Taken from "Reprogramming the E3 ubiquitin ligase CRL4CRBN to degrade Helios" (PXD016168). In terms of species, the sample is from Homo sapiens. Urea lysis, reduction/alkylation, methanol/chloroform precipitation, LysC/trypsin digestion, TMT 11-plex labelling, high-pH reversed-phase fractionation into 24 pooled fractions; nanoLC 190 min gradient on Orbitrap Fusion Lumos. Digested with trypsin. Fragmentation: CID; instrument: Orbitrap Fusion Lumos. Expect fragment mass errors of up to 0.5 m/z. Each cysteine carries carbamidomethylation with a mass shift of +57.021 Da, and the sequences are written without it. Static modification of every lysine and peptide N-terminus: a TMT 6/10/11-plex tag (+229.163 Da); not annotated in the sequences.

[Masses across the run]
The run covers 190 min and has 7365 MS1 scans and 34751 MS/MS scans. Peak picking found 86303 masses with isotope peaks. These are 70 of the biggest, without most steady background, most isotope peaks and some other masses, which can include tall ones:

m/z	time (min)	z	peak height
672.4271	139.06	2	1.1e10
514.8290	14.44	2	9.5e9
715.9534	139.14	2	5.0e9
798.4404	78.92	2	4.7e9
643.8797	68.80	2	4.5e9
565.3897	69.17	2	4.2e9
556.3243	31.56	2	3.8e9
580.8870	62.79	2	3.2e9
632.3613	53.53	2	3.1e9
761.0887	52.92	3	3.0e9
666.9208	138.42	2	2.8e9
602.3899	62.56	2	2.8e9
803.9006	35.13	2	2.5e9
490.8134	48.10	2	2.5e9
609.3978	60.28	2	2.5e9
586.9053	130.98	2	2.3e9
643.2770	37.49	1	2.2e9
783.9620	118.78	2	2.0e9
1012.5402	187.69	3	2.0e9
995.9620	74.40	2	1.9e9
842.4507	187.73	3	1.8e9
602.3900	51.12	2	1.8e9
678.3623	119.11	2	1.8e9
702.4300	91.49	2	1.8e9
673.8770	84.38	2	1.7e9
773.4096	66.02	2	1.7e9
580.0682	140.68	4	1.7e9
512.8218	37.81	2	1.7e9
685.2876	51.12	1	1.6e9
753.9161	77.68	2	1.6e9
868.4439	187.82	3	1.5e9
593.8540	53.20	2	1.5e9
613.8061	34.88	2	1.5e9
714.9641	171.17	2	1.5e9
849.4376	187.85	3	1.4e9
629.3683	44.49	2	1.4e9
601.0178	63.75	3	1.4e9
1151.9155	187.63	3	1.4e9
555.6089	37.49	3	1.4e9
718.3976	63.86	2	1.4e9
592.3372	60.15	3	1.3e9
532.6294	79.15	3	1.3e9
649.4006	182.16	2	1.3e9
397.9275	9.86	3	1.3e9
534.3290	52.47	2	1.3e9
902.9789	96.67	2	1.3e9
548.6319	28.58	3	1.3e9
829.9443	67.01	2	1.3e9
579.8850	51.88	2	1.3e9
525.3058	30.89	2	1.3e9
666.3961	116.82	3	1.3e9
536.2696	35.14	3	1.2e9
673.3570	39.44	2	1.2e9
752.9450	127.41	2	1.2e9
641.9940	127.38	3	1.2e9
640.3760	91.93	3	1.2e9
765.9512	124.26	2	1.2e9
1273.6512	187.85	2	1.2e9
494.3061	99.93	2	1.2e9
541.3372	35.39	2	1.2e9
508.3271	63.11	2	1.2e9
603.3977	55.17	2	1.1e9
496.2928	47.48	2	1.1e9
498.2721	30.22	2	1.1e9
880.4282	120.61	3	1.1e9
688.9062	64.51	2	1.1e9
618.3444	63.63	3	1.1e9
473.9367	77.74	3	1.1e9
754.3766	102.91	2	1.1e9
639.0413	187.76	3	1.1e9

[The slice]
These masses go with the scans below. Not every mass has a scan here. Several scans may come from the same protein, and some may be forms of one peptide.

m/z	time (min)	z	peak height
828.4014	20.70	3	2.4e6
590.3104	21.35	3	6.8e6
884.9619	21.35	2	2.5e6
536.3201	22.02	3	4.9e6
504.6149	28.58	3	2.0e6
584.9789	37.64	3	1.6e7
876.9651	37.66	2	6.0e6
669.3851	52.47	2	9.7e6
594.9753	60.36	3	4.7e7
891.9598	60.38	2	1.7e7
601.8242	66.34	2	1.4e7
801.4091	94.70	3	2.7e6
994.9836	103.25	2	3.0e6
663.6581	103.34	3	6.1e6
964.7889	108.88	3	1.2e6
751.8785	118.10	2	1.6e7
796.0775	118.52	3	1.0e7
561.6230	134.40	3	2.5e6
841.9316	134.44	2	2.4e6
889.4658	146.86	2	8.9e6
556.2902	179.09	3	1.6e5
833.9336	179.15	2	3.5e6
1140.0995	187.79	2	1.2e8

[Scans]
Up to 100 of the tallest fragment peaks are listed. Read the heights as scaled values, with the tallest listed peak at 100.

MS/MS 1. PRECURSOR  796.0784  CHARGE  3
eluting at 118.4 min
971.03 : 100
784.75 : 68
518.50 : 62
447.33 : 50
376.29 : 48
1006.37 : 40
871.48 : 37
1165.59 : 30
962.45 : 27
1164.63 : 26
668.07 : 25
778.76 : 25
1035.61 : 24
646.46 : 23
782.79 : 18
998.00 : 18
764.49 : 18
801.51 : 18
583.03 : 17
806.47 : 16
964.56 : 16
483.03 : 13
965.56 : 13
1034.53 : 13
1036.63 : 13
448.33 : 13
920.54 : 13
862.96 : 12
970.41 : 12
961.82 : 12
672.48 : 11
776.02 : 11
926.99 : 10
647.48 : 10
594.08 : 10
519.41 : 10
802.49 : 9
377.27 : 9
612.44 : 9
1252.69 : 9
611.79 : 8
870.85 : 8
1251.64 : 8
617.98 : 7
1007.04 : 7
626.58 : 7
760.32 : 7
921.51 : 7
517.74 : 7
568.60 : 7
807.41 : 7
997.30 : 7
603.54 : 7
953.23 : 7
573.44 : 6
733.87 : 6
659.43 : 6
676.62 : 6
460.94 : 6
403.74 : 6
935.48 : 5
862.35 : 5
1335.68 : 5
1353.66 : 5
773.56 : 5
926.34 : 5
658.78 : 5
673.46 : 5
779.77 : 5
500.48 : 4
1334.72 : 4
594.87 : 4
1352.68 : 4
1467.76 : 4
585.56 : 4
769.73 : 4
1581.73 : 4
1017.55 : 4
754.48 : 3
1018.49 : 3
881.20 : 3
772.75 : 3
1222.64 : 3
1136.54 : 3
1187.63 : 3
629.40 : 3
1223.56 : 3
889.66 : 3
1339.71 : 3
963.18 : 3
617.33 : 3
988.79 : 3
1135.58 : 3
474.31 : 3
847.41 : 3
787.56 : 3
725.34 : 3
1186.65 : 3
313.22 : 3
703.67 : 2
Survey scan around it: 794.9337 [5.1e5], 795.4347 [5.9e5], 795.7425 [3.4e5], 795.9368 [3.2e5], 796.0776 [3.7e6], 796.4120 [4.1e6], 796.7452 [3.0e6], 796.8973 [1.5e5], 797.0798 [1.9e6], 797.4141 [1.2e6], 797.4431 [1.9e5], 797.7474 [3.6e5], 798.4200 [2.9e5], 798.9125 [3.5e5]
Assigned peaks: y1 (376.29), y1 iso1 (377.27), y5++ (403.74), y2 (447.33), y2 iso1 (448.33), b2 (474.31), b6++ (483.03), y3 (518.50), y3 iso1 (519.41), b3 (573.44), b8++ (583.03), y9++ (611.79), b9-H2O++ (617.33), y4-NH3 (629.40), y4 (646.46), y4 iso1 (647.48), b10-H2O++ or y10-NH3++ (668.07), b4 (672.48), b4 iso1 (673.46), b11++ (733.87), b5 (801.51), b5 iso1 (802.49), y5 (806.47), y5 iso1 (807.41), b13++ (870.85), y6 (920.54), y6 iso1 (921.51), b6 (964.56), b15++ (970.41), b16++ (1006.37), y7 (1034.53), b7 (1035.61), b7 iso1 (1036.63), y8 (1135.58), b8 (1164.63), y9 (1222.64), b9 (1251.64), b10 (1352.68)
Leading candidate: LMVVEYAESTNNCQAAK
ID confidence: almost certain, 99%

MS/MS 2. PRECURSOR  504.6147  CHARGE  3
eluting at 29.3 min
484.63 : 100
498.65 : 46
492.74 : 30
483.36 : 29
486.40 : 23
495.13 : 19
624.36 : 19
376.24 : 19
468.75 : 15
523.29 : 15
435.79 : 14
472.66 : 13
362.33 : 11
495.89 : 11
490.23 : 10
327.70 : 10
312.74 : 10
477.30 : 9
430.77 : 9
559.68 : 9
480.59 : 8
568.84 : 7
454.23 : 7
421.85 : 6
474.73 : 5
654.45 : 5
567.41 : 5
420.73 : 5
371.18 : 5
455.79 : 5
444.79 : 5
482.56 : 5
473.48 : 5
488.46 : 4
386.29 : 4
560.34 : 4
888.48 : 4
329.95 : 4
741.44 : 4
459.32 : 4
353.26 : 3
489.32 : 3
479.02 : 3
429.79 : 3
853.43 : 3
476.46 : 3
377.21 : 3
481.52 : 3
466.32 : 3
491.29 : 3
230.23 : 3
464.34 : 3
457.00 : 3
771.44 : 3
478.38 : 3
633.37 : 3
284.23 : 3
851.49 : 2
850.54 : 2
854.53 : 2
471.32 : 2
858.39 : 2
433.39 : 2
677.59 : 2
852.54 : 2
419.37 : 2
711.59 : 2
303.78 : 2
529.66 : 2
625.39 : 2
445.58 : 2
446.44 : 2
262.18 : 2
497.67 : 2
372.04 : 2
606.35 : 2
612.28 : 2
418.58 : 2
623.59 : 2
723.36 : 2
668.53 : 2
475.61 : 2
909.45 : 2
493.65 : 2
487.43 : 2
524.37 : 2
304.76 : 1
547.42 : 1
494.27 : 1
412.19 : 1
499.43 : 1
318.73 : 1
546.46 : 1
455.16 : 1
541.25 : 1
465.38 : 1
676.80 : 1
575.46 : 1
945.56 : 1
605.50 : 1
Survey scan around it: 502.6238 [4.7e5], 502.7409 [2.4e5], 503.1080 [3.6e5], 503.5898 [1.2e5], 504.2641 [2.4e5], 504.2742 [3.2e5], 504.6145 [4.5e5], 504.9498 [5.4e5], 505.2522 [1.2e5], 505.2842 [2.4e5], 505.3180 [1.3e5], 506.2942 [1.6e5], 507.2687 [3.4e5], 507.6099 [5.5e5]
Assigned peaks: y3++ (312.74), b4++ (327.70), b5-H2O++ (362.33), y1 (376.24), y1 iso1 (377.21), y4++ (386.29), y5++ (429.79), b6-H2O++ (435.79), b6++ (444.79), b2 (454.23), b2 iso1 (455.16), b7-H2O++ (486.40), b7++ (495.13), parent-H2O+++ (498.65), y2 (523.29), y2 iso1 (524.37), b8-H2O++ (559.68), b3 (567.41), b8++ (568.84), y3 (624.36), y3 iso1 (625.39), b4 (654.45), b5 (741.44), y4 (771.44), y5 (858.39), b6 (888.48)
Leading candidate: SHLSSFTM[Oxidation]K
ID confidence: almost certain, 99%

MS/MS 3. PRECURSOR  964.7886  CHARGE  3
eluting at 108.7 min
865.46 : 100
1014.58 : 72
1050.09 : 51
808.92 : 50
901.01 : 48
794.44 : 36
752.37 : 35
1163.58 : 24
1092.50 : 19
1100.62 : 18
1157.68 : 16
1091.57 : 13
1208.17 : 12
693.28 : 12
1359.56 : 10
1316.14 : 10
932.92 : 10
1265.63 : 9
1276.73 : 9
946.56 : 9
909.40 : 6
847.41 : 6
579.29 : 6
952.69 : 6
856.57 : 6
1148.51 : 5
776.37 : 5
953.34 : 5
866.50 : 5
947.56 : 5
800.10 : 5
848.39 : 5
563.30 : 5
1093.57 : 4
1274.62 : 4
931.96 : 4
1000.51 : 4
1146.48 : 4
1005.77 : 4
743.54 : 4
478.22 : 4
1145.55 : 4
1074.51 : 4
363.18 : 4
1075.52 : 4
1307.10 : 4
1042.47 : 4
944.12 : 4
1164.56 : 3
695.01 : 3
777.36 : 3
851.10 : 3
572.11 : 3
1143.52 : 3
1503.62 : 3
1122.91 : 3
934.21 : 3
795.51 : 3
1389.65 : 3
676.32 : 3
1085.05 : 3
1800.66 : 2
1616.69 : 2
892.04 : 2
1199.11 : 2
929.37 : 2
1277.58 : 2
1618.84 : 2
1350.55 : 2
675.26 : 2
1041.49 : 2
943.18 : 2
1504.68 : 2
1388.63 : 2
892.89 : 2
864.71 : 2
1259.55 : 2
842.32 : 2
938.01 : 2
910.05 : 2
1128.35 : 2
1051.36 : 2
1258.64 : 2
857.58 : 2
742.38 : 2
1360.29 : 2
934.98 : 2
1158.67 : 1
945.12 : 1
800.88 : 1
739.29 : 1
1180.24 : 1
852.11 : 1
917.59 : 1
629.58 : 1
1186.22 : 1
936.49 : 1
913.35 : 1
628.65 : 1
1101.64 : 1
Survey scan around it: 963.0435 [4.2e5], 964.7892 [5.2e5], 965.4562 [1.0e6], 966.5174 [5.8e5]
Assigned peaks: y3 (363.18), y4 (478.22), y5 (579.29), y6-H2O (675.26), y6-NH3 (676.32), y6 (693.28), b10++ (695.01), b11++ (752.37), y7-H2O (776.37), y7 (794.44), y7 iso1 (795.51), b12++ (808.92), y8-H2O (847.41), y8 (865.46), b14++ (901.01), y9-H2O (946.56), b16++ (1014.58), b7 (1042.47), b17++ (1050.09), y10-H2O (1074.51), b18-H2O++ (1091.57), y10 (1092.50), y10 iso1 (1093.57), b18++ (1100.62), b8 (1143.52), y11-H2O (1145.55), b19-H2O++ (1148.51), b19++ (1157.68), y11 (1163.58), y11 iso1 (1164.56), b20-H2O++ (1199.11), b20++ (1208.17), b21++ (1265.63), b9 (1274.62), y12 (1276.73), y12 iso1 (1277.58), b22-H2O++ (1307.10), b22++ (1316.14), b23++ (1359.56), b10 (1388.63), y13 (1389.65), b11 (1503.62), b12 (1616.69), y15 (1618.84)
Leading candidate: NHEESSETMNDLLAQVATNTDTSR
ID confidence: almost certain, 99%

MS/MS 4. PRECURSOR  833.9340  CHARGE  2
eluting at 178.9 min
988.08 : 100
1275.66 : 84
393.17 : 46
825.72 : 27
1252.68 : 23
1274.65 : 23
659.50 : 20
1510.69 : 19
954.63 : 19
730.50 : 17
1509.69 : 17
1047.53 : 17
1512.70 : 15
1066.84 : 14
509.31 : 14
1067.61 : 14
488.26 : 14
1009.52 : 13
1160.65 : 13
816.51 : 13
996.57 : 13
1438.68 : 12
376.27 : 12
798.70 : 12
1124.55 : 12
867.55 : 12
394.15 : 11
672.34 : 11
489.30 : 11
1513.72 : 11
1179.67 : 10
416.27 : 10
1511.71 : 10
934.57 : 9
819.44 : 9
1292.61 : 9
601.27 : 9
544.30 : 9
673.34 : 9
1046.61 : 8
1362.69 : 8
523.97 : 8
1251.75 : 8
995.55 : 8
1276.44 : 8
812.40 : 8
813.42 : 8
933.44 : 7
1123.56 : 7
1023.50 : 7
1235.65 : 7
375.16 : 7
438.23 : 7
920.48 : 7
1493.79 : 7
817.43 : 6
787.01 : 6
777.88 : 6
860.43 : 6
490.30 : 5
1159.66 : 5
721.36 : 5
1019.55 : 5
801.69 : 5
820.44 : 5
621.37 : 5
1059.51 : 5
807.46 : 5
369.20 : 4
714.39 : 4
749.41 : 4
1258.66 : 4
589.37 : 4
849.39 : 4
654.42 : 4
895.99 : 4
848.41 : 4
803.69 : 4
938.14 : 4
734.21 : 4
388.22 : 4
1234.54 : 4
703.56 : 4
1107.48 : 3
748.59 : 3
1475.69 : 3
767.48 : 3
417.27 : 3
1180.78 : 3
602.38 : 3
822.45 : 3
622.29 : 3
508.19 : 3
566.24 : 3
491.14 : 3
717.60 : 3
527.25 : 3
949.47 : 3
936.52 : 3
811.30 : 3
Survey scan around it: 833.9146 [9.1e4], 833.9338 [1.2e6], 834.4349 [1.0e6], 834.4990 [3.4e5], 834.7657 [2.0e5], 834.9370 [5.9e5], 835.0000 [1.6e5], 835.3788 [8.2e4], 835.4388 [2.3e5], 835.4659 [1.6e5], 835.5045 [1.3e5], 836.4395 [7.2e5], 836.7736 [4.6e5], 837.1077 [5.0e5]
Assigned peaks: y3-H2O (375.16), a1 (388.22), y3 (393.17), y3 iso1 (394.15), b1 (416.27), b1 iso1 (417.27), y4 (508.19), b2-NH3 (527.25), b2 (544.30), y5 (621.37), b3-H2O (654.42), b3 (672.34), b4 (819.44), b4 iso1 (820.44), y7 (848.41), b5 (933.44), y8 (995.55), b6 (1046.61), y9 (1123.56), b7 (1159.66), y10-NH3 (1234.54), y10 (1251.75), b8 (1274.65), b10-NH3 (1475.69)
Leading candidate: WQQFNILDSMR
ID confidence: almost certain, 99%

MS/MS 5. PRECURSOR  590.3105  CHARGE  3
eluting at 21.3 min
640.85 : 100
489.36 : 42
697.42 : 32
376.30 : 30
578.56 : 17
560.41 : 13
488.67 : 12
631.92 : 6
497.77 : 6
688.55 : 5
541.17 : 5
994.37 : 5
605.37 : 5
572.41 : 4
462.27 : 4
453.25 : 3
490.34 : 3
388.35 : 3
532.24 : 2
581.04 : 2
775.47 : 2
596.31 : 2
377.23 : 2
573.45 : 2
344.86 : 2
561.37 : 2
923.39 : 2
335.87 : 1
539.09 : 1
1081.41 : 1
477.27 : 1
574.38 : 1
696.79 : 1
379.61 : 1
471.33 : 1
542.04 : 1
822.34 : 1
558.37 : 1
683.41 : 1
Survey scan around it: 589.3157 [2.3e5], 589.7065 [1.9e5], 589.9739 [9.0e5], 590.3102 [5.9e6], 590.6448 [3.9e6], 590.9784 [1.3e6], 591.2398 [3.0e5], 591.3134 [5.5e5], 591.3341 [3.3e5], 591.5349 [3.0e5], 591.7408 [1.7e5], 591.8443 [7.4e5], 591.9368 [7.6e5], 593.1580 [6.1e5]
Assigned peaks: y1 (376.30), y1 iso1 (377.23), y5++ (388.35), b6-H2O++ (453.25), b6++ (462.27), b7-H2O++ (488.67), y2 (489.36), y2 iso1 (490.34), b7++ (497.77), b8++ (541.17), y3 (560.41), y3 iso1 (561.37), b10-H2O++ (631.92), b10++ (640.85), y4 (688.55), b11++ (697.42), y5 (775.47), b6 (923.39), b7 (994.37)
Leading candidate: ENSM[Oxidation]DTASQAIK
ID confidence: almost certain, 99%

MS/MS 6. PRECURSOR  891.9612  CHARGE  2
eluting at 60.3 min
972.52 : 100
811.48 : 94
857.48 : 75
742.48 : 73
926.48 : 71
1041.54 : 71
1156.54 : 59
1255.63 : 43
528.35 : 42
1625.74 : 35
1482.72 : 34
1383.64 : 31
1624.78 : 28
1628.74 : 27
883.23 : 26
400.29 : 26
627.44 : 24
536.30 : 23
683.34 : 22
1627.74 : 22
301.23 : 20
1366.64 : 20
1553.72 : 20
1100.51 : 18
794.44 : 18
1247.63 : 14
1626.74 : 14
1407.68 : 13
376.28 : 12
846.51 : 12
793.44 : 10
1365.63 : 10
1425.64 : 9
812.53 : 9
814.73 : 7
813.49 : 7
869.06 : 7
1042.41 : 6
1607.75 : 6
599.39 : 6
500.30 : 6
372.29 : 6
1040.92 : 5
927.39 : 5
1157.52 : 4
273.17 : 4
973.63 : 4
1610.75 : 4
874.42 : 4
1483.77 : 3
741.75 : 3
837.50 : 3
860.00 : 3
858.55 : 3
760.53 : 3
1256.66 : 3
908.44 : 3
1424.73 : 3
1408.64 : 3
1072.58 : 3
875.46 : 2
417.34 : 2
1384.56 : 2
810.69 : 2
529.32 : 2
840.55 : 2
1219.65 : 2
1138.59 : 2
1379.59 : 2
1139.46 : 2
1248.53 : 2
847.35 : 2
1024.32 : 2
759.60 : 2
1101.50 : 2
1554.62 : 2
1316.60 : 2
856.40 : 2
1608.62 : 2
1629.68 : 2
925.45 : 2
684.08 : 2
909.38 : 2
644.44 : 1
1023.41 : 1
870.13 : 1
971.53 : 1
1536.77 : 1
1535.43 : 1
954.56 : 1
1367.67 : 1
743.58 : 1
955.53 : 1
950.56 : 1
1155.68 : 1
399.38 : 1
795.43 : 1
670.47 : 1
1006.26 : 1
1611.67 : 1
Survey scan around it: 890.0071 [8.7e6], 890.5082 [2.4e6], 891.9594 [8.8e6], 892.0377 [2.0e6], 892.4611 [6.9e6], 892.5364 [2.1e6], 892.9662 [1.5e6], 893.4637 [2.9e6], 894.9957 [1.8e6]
Assigned peaks: a1 (273.17), b1 (301.23), a2 (372.29), y1 (376.28), b2 (400.29), a3 (500.30), b3 (528.35), b3 iso1 (529.32), y2 (536.30), a4 (599.39), b4 (627.44), y3 (683.34), b5 (742.48), b5 iso1 (743.58), y4-H2O (793.44), y4-NH3 (794.44), y4-NH3 iso1 (795.43), y4 (811.48), y4 iso1 (812.53), b6-NH3 (840.55), b6 (857.48), b6 iso1 (858.55), parent-H2O++ (883.23), y5-H2O (908.44), y5 (926.48), y5 iso1 (927.39), b7 (972.52), b7 iso1 (973.63), y6 (1041.54), y6 iso1 (1042.41), a8 (1072.58), b8 (1100.51), b8 iso1 (1101.50), y7-H2O (1138.59), y7 (1156.54), y7 iso1 (1157.52), a9 (1219.65), b9 (1247.63), b9 iso1 (1248.53), y8 (1255.63), y8 iso1 (1256.66), y9-H2O (1365.63), y9-NH3 (1366.64), y9-NH3 iso1 (1367.67), a10 (1379.59), y9 (1383.64), y9 iso1 (1384.56), b10 (1407.68), b10 iso1 (1408.64), y10 (1482.72), y10 iso1 (1483.77)
Leading candidate: AVQVDDDQFCK
ID confidence: almost certain, 99%

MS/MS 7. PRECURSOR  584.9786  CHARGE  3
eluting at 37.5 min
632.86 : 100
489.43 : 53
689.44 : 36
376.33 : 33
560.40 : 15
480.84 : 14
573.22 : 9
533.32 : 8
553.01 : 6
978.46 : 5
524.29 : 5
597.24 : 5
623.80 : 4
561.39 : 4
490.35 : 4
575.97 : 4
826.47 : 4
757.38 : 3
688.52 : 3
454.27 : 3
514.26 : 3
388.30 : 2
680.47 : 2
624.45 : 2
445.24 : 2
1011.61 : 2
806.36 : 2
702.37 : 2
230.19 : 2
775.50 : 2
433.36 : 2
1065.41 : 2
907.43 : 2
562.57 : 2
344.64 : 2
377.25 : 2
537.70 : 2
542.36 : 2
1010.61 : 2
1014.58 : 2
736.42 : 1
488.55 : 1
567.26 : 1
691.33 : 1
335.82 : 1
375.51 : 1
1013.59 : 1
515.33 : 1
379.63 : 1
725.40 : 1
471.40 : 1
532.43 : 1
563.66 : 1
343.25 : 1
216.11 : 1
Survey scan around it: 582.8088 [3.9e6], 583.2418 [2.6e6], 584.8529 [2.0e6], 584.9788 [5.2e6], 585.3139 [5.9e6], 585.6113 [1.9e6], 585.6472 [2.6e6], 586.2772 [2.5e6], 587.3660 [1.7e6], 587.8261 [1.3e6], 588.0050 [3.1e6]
Compared with scan 5, this peptide measures about 16.00 Da lighter. The peaks in common include scan 5's y1, y2, y4 and y5++. Moved by the same mass, divided by the ion's charge: that scan's b6 to 907.43, b6++ to 454.27, b7 to 978.46, b8++ to 533.32, b10++ to 632.86.
Assigned peaks: y1 (376.33), y1 iso1 (377.25), y5++ (388.30), b6++ (454.27), b7-H2O++ (480.84), y2 (489.43), y2 iso1 (490.35), b8-H2O++ (524.29), b8++ (533.32), y3 or b3 (560.40), b10-H2O++ (623.80), b10++ (632.86), b11-H2O++ (680.47), y4 (688.52), b11++ (689.44), b5 (806.36), b6 (907.43), b7 (978.46)
Leading candidate: ENSMDTASQAIK
ID confidence: almost certain, 99%

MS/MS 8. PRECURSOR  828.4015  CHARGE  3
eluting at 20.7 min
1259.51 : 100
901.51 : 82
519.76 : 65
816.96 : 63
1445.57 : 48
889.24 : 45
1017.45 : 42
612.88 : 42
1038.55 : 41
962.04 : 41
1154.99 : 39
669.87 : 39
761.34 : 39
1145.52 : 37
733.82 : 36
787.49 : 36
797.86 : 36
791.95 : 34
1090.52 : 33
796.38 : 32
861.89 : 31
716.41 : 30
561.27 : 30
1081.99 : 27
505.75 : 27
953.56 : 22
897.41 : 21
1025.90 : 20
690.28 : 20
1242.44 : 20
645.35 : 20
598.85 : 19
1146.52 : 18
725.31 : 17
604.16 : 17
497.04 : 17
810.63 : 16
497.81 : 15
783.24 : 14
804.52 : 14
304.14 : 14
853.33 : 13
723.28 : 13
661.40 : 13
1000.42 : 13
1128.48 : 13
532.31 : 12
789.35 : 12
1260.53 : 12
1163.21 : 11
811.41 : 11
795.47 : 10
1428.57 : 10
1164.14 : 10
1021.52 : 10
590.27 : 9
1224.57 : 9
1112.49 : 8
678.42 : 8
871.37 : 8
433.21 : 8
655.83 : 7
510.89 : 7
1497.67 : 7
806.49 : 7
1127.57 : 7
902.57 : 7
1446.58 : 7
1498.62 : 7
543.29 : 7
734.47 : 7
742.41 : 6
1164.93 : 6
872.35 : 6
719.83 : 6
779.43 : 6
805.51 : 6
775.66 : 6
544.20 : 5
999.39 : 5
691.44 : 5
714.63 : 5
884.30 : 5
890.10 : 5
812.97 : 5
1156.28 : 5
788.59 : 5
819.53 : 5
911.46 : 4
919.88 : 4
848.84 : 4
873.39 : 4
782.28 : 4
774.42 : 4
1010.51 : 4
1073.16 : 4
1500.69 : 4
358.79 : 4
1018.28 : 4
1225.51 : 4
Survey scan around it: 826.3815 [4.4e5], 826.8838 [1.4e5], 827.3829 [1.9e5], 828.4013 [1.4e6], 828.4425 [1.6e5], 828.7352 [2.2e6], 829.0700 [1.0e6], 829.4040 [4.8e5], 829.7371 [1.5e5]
Assigned peaks: y2 (304.14), y3 (433.21), b8++ (519.76), b3 (532.31), y4-H2O (543.29), y4 (561.27), y14+++ (590.27), b9++ (612.88), b4 (645.35), b10++ (669.87), y5 (690.28), y5 iso1 (691.44), b5 (716.41), y11++ or y18+++ (723.28), b11-NH3++ or b11-H2O++ (725.31), b11++ (733.82), y6 (761.34), b6 (787.49), b6 iso1 (788.59), b12-NH3++ or b12-H2O++ (789.35), y12++ (791.95), b12++ (797.86), y13++ (848.84), b13++ (861.89), y7-H2O (871.37), y14++ (884.30), b14++ (897.41), b7 (901.51), b7 iso1 (902.57), y15++ (919.88), b15++ (962.04), y8-H2O (999.39), y8-NH3 (1000.42), a8 (1010.51), y8 (1017.45), y8 iso1 (1018.28), b8-NH3 (1021.52), b16++ (1025.90), b8 (1038.55), b17-NH3++ or b17-H2O++ (1081.99), b17++ (1090.52), y9-NH3 (1128.48), y9 (1145.52), y9 iso1 (1146.52), b18++ (1154.99), b9 (1224.57), b9 iso1 (1225.51), y10 (1259.51), y10 iso1 (1260.53), y11-NH3 (1428.57), y11 (1445.57), y11 iso1 (1446.58)
Leading candidate: SSQLAANHWNQQQAEQEER
ID confidence: almost certain, 99%

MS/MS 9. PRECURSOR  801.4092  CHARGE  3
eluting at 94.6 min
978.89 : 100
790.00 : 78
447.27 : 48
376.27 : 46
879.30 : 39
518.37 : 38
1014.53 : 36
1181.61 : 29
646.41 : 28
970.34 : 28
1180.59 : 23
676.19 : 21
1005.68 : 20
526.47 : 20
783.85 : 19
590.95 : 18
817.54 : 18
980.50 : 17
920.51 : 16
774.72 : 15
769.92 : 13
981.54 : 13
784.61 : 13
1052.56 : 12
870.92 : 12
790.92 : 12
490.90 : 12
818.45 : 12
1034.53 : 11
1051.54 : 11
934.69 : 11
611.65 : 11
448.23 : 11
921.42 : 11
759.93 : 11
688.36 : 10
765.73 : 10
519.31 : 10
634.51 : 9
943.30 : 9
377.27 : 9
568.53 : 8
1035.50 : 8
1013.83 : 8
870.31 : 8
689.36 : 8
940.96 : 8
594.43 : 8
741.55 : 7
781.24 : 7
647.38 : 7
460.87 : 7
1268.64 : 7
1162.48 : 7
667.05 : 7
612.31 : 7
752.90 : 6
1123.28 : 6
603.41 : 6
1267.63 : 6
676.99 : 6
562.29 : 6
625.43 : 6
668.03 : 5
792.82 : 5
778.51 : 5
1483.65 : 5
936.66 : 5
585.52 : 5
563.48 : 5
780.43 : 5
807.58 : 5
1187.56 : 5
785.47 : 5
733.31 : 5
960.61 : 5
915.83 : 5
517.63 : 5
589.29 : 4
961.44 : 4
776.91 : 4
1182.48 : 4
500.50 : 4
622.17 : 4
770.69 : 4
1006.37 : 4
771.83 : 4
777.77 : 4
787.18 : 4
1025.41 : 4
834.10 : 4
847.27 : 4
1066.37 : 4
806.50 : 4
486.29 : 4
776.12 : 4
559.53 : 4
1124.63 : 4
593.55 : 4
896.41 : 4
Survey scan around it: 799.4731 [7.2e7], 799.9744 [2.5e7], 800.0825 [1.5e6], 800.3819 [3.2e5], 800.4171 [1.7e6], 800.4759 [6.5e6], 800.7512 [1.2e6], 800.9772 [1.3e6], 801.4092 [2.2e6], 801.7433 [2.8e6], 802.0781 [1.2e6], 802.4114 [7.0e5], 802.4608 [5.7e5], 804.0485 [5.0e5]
Compared with scan 1, the neutral mass is about 15.99 Da heavier. Recurring here: that scan's y1, y2, y3, y4, y5, y6, y7 and y9++. Moved by the same mass, divided by the ion's charge: scan 1's b3 to 589.29, b4 to 688.36, b5 to 817.54, b6 to 980.50, b6++ to 490.90.
Assigned peaks: y1 (376.27), y1 iso1 (377.27), y2 (447.27), y2 iso1 (448.23), b6++ (490.90), y3 (518.37), y3 iso1 (519.31), b7++ (526.47), y8++ (568.53), b3 (589.29), b8++ (590.95), y9++ (611.65), b9++ (634.51), y4 (646.41), y4 iso1 (647.38), y10++ or b10-H2O++ (676.19), b4 (688.36), b12-H2O++ (790.00), y5 (806.50), b5 (817.54), b5 iso1 (818.45), b13++ (879.30), y6 (920.51), y6 iso1 (921.42), b14++ (943.30), b15++ (978.89), b6 (980.50), b6 iso1 (981.54), b16++ (1013.83), y7 (1034.53), y7 iso1 (1035.50), b7 (1051.54), b8 (1180.59), b9 (1267.63)
Leading candidate: LM[Oxidation]VVEYAESTNNCQAAK
ID confidence: almost certain, 99%

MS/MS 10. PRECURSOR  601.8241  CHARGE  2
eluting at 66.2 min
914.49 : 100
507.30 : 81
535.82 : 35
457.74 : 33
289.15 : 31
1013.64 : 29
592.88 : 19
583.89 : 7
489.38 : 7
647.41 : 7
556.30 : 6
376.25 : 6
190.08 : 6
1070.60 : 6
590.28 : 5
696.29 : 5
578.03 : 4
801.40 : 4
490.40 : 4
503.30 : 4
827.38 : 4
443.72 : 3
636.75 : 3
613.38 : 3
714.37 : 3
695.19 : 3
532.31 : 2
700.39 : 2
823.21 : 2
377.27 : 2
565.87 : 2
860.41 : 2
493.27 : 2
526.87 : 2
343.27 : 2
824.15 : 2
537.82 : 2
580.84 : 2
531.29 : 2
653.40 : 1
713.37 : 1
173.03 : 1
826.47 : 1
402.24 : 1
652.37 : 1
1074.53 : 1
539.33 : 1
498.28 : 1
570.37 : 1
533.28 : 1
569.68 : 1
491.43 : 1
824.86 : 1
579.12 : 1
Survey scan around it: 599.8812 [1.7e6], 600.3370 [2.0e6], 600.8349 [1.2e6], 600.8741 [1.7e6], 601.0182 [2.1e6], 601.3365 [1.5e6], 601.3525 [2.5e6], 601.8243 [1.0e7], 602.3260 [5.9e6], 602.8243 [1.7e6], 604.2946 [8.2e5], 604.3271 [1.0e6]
Assigned peaks: y2 (190.08), y3 (289.15), y4 (402.24), b2 (503.30), y6 (556.30), b3 (590.28), parent-H2O++ (592.88), y7 (613.38), b4 (647.41), y8 (700.39), b6 (801.40), b7 (914.49), b8 (1013.64), b9 (1070.60)
Leading candidate: LCSGPGIVGN
ID confidence: almost certain, 99%

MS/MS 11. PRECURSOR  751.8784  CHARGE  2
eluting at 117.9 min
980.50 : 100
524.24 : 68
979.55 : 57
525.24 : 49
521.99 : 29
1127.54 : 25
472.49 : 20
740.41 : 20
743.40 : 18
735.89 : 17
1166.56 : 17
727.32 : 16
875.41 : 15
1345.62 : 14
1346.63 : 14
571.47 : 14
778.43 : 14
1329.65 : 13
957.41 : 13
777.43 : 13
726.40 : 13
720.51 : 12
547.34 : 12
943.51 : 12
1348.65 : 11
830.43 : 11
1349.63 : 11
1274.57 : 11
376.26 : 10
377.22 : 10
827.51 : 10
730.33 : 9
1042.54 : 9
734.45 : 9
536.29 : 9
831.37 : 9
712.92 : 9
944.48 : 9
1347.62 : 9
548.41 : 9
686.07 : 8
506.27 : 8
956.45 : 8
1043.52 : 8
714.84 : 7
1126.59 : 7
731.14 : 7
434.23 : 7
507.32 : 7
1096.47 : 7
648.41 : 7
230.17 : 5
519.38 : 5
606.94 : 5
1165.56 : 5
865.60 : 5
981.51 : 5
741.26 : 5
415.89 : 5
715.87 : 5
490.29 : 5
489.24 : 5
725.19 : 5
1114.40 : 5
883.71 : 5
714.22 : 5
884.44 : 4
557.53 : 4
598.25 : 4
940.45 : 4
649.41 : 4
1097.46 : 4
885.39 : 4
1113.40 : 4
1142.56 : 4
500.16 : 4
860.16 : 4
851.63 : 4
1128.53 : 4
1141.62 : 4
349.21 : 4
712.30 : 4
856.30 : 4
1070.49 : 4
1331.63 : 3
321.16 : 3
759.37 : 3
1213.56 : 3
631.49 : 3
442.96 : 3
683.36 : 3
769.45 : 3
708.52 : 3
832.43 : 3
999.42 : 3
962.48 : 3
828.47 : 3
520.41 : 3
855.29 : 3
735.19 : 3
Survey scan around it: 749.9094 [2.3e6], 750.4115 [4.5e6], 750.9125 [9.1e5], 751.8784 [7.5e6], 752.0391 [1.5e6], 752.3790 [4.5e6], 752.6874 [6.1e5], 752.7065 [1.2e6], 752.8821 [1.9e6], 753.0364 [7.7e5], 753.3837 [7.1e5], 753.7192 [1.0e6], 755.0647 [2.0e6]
Assigned peaks: y2-NH3 (321.16), a1 (349.21), b1 (377.22), b2 (434.23), y3-H2O (506.27), a3 (519.38), y3 (524.24), b3 (547.34), b4 (648.41), y5 (726.40), b5-H2O (759.37), b5 (777.43), y6 (855.29), y7 (956.45), b7 (979.55), y9 (1126.59), b8 (1165.56)
Leading candidate: FGITESDWYR
ID confidence: almost certain, 99%

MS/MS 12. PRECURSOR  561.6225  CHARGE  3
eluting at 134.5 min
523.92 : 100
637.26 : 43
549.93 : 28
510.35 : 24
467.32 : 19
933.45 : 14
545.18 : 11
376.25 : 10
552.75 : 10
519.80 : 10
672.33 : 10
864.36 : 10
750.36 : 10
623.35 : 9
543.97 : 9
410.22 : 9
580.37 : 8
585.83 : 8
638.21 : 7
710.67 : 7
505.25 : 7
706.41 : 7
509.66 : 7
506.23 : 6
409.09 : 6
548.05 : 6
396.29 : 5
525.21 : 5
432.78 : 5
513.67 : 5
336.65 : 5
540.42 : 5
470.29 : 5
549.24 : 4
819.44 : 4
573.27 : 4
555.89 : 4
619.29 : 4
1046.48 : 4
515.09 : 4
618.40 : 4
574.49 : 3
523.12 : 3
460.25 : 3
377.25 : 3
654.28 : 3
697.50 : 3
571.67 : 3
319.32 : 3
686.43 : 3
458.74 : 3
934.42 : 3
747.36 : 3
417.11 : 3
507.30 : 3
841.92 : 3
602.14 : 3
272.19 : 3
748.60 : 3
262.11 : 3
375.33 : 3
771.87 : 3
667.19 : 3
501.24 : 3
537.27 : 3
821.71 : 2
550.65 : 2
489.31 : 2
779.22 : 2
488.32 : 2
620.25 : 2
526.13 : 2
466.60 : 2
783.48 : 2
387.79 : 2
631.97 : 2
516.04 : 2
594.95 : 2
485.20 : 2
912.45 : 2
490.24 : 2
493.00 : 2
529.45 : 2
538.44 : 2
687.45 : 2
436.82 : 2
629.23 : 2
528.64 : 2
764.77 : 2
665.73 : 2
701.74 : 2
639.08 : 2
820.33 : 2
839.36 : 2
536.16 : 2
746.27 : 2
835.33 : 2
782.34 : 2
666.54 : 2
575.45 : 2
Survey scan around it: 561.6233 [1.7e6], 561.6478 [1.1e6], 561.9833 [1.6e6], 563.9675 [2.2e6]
Against scan 4, this peptide measures about 15.99 Da heavier. Recurring here: that scan's b3, b4, b5 and b6. Moved by the same mass: scan 4's y3 to 409.09, y5 to 637.26, y7 to 864.36.
Assigned peaks: y3 (409.09), b4++ (410.22), b5++ (467.32), b6++ (523.92), y5 (637.26), y5 iso1 (638.21), b3-H2O (654.28), b3 (672.33), y6 (750.36), b4 (819.44), b4 iso1 (820.33), y7 (864.36), b5 (933.45), b5 iso1 (934.42), b6 (1046.48)
Leading candidate: WQQFNILDSM[Oxidation]R
ID confidence: almost certain, 99%

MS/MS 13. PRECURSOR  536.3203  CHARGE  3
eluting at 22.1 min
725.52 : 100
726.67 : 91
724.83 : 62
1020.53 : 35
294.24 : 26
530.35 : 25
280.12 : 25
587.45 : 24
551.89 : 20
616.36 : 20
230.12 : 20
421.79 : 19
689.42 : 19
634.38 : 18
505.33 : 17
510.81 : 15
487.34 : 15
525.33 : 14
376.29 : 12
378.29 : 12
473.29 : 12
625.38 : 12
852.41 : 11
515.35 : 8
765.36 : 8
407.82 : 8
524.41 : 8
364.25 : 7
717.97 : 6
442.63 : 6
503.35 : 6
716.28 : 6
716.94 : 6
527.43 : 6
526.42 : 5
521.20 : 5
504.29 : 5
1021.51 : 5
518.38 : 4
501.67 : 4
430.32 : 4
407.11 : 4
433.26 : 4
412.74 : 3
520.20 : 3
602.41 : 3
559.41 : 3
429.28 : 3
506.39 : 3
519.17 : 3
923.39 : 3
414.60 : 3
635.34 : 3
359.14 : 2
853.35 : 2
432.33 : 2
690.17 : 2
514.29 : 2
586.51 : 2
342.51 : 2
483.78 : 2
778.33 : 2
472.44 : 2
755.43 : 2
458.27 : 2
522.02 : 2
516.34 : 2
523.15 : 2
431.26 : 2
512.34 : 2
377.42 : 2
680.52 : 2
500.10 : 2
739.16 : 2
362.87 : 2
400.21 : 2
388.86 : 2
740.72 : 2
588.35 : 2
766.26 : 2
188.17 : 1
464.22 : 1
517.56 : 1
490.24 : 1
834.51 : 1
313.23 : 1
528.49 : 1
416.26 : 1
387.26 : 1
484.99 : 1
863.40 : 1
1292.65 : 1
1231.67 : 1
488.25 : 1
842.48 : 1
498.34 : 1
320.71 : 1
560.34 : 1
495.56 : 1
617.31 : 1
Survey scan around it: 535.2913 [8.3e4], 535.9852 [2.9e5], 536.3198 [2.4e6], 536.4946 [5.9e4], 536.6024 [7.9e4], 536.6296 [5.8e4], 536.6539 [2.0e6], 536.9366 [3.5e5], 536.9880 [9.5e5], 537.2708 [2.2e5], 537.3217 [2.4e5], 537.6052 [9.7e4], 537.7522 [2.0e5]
Assigned peaks: b1++ (294.24), y1 (376.29), y1 iso1 (377.42), b3++ (378.29), b4-H2O++ (412.74), b4++ (421.79), b5++ or y2-H2O (487.34), y2 (505.33), y2 iso1 (506.39), y7++ (510.81), parent-H2O+++ (530.35), b6++ (551.89), a1 (559.41), b1 (587.45), b1 iso1 (588.35), b7++ or y3-H2O (616.36), y3 (634.38), y3 iso1 (635.34), b3 (755.43), y4 (765.36), y4 iso1 (766.26), y5 (852.41), y5 iso1 (853.35), y6 (923.39), y7 (1020.53), y7 iso1 (1021.51), b7 (1231.67)
Leading candidate: KPASMEEK
ID confidence: almost certain, 99%

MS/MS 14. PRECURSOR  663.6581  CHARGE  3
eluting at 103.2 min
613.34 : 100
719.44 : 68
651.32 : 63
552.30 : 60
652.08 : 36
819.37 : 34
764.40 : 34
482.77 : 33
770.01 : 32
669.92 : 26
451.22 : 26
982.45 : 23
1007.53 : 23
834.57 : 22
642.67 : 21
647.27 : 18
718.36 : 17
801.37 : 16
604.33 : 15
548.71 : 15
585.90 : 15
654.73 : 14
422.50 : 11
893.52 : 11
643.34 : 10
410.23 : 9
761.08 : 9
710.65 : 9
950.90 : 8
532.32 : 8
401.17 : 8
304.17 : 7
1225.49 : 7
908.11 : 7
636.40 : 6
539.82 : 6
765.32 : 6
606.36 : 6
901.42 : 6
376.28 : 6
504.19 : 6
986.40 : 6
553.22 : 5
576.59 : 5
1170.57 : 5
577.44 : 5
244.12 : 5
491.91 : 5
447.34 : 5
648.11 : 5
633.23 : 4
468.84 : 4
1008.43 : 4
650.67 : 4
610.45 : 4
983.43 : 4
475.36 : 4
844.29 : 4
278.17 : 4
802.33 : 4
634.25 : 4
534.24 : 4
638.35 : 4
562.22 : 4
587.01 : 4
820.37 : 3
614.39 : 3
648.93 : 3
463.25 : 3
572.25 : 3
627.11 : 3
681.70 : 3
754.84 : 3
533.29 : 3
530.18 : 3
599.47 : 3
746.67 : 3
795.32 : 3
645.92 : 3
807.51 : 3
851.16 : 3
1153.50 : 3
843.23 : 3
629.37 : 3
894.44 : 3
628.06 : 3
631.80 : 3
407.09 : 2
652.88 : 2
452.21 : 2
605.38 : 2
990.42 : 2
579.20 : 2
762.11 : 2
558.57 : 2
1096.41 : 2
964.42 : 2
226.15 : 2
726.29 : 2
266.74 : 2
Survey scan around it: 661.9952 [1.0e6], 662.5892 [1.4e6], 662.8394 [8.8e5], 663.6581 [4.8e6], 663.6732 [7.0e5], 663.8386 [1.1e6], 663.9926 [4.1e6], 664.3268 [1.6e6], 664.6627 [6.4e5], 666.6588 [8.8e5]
Assigned peaks: y2 (304.17), b6++ (410.23), y7++ (447.34), y3 (451.22), y3 iso1 (452.21), b7-H2O++ (482.77), b3 (532.32), b3 iso1 (533.29), y4-H2O (534.24), b8++ (548.71), y4 (552.30), y4 iso1 (553.22), y9++ (585.90), b9-H2O++ (604.33), b9++ (613.34), y10++ (636.40), b4 (647.27), b4 iso1 (648.11), y5 (651.32), b10++ (669.92), b5 (718.36), b11++ (719.44), b12-H2O++ (761.08), y6 (764.40), y6 iso1 (765.32), b12++ (770.01), b6-H2O (801.37), b6-H2O iso1 (802.33), b6 (819.37), b6 iso1 (820.37), b13-H2O++ (834.57), y7 (893.52), y7 iso1 (894.44), b7-H2O (964.42), b7 (982.45), b7 iso1 (983.43), y8 (1007.53), y8 iso1 (1008.43), b8 (1096.41), y9 (1170.57), b9 (1225.49)
Leading candidate: AACDATYNEIVTFER
ID confidence: almost certain, 99%

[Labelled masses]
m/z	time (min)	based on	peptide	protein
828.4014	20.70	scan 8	SSQLAANHWNQQQAEQEER	UPF2
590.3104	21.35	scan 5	ENSM[Oxidation]DTASQAIK	SIKE1
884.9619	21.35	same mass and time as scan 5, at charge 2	ENSM[Oxidation]DTASQAIK	SIKE1
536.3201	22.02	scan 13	KPASMEEK	UPF2
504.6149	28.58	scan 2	SHLSSFTM[Oxidation]K	RAPGEF1
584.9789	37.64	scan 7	ENSMDTASQAIK	SIKE1
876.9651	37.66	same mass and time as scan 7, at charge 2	ENSMDTASQAIK	SIKE1
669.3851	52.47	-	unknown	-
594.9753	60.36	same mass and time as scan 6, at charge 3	AVQVDDDQFCK	SIKE1
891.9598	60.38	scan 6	AVQVDDDQFCK	SIKE1
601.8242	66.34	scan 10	LCSGPGIVGN	GMPPB
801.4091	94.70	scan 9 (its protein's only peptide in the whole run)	LM[Oxidation]VVEYAESTNNCQAAK	POGK (rests on one peptide)
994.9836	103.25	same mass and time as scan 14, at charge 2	AACDATYNEIVTFER	FXR1
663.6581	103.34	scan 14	AACDATYNEIVTFER	FXR1
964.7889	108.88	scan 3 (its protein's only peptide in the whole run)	NHEESSETMNDLLAQVATNTDTSR	AP1G2 (rests on one peptide)
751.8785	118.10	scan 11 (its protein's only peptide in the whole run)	FGITESDWYR	BANP (rests on one peptide)
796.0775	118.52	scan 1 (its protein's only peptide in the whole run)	LMVVEYAESTNNCQAAK	POGK (rests on one peptide)
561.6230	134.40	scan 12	WQQFNILDSM[Oxidation]R	RAPGEF1
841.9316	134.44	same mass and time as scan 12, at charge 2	WQQFNILDSM[Oxidation]R	RAPGEF1
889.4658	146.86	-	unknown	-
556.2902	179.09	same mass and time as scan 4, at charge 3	WQQFNILDSMR	RAPGEF1
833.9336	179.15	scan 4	WQQFNILDSMR	RAPGEF1
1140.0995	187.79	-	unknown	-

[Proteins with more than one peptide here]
- Scans 2, 4 and 12: 2 peptides of Rap guanine nucleotide exchange factor 1 (RAPGEF1, Q13905). These scans cover residues 8-16 and 1013-1023 of its 1077 residues.
- Scans 5, 6 and 7: 2 peptides of Suppressor of IKBKE 1 (SIKE1, Q9BRV8). These scans cover residues 155-165 and 196-207 of its 207 residues.
- Scans 8 and 13: 2 peptides of Regulator of nonsense transcripts 2 (UPF2, Q9HAU5). These scans cover residues 7-14 and 1191-1209 of its 1272 residues.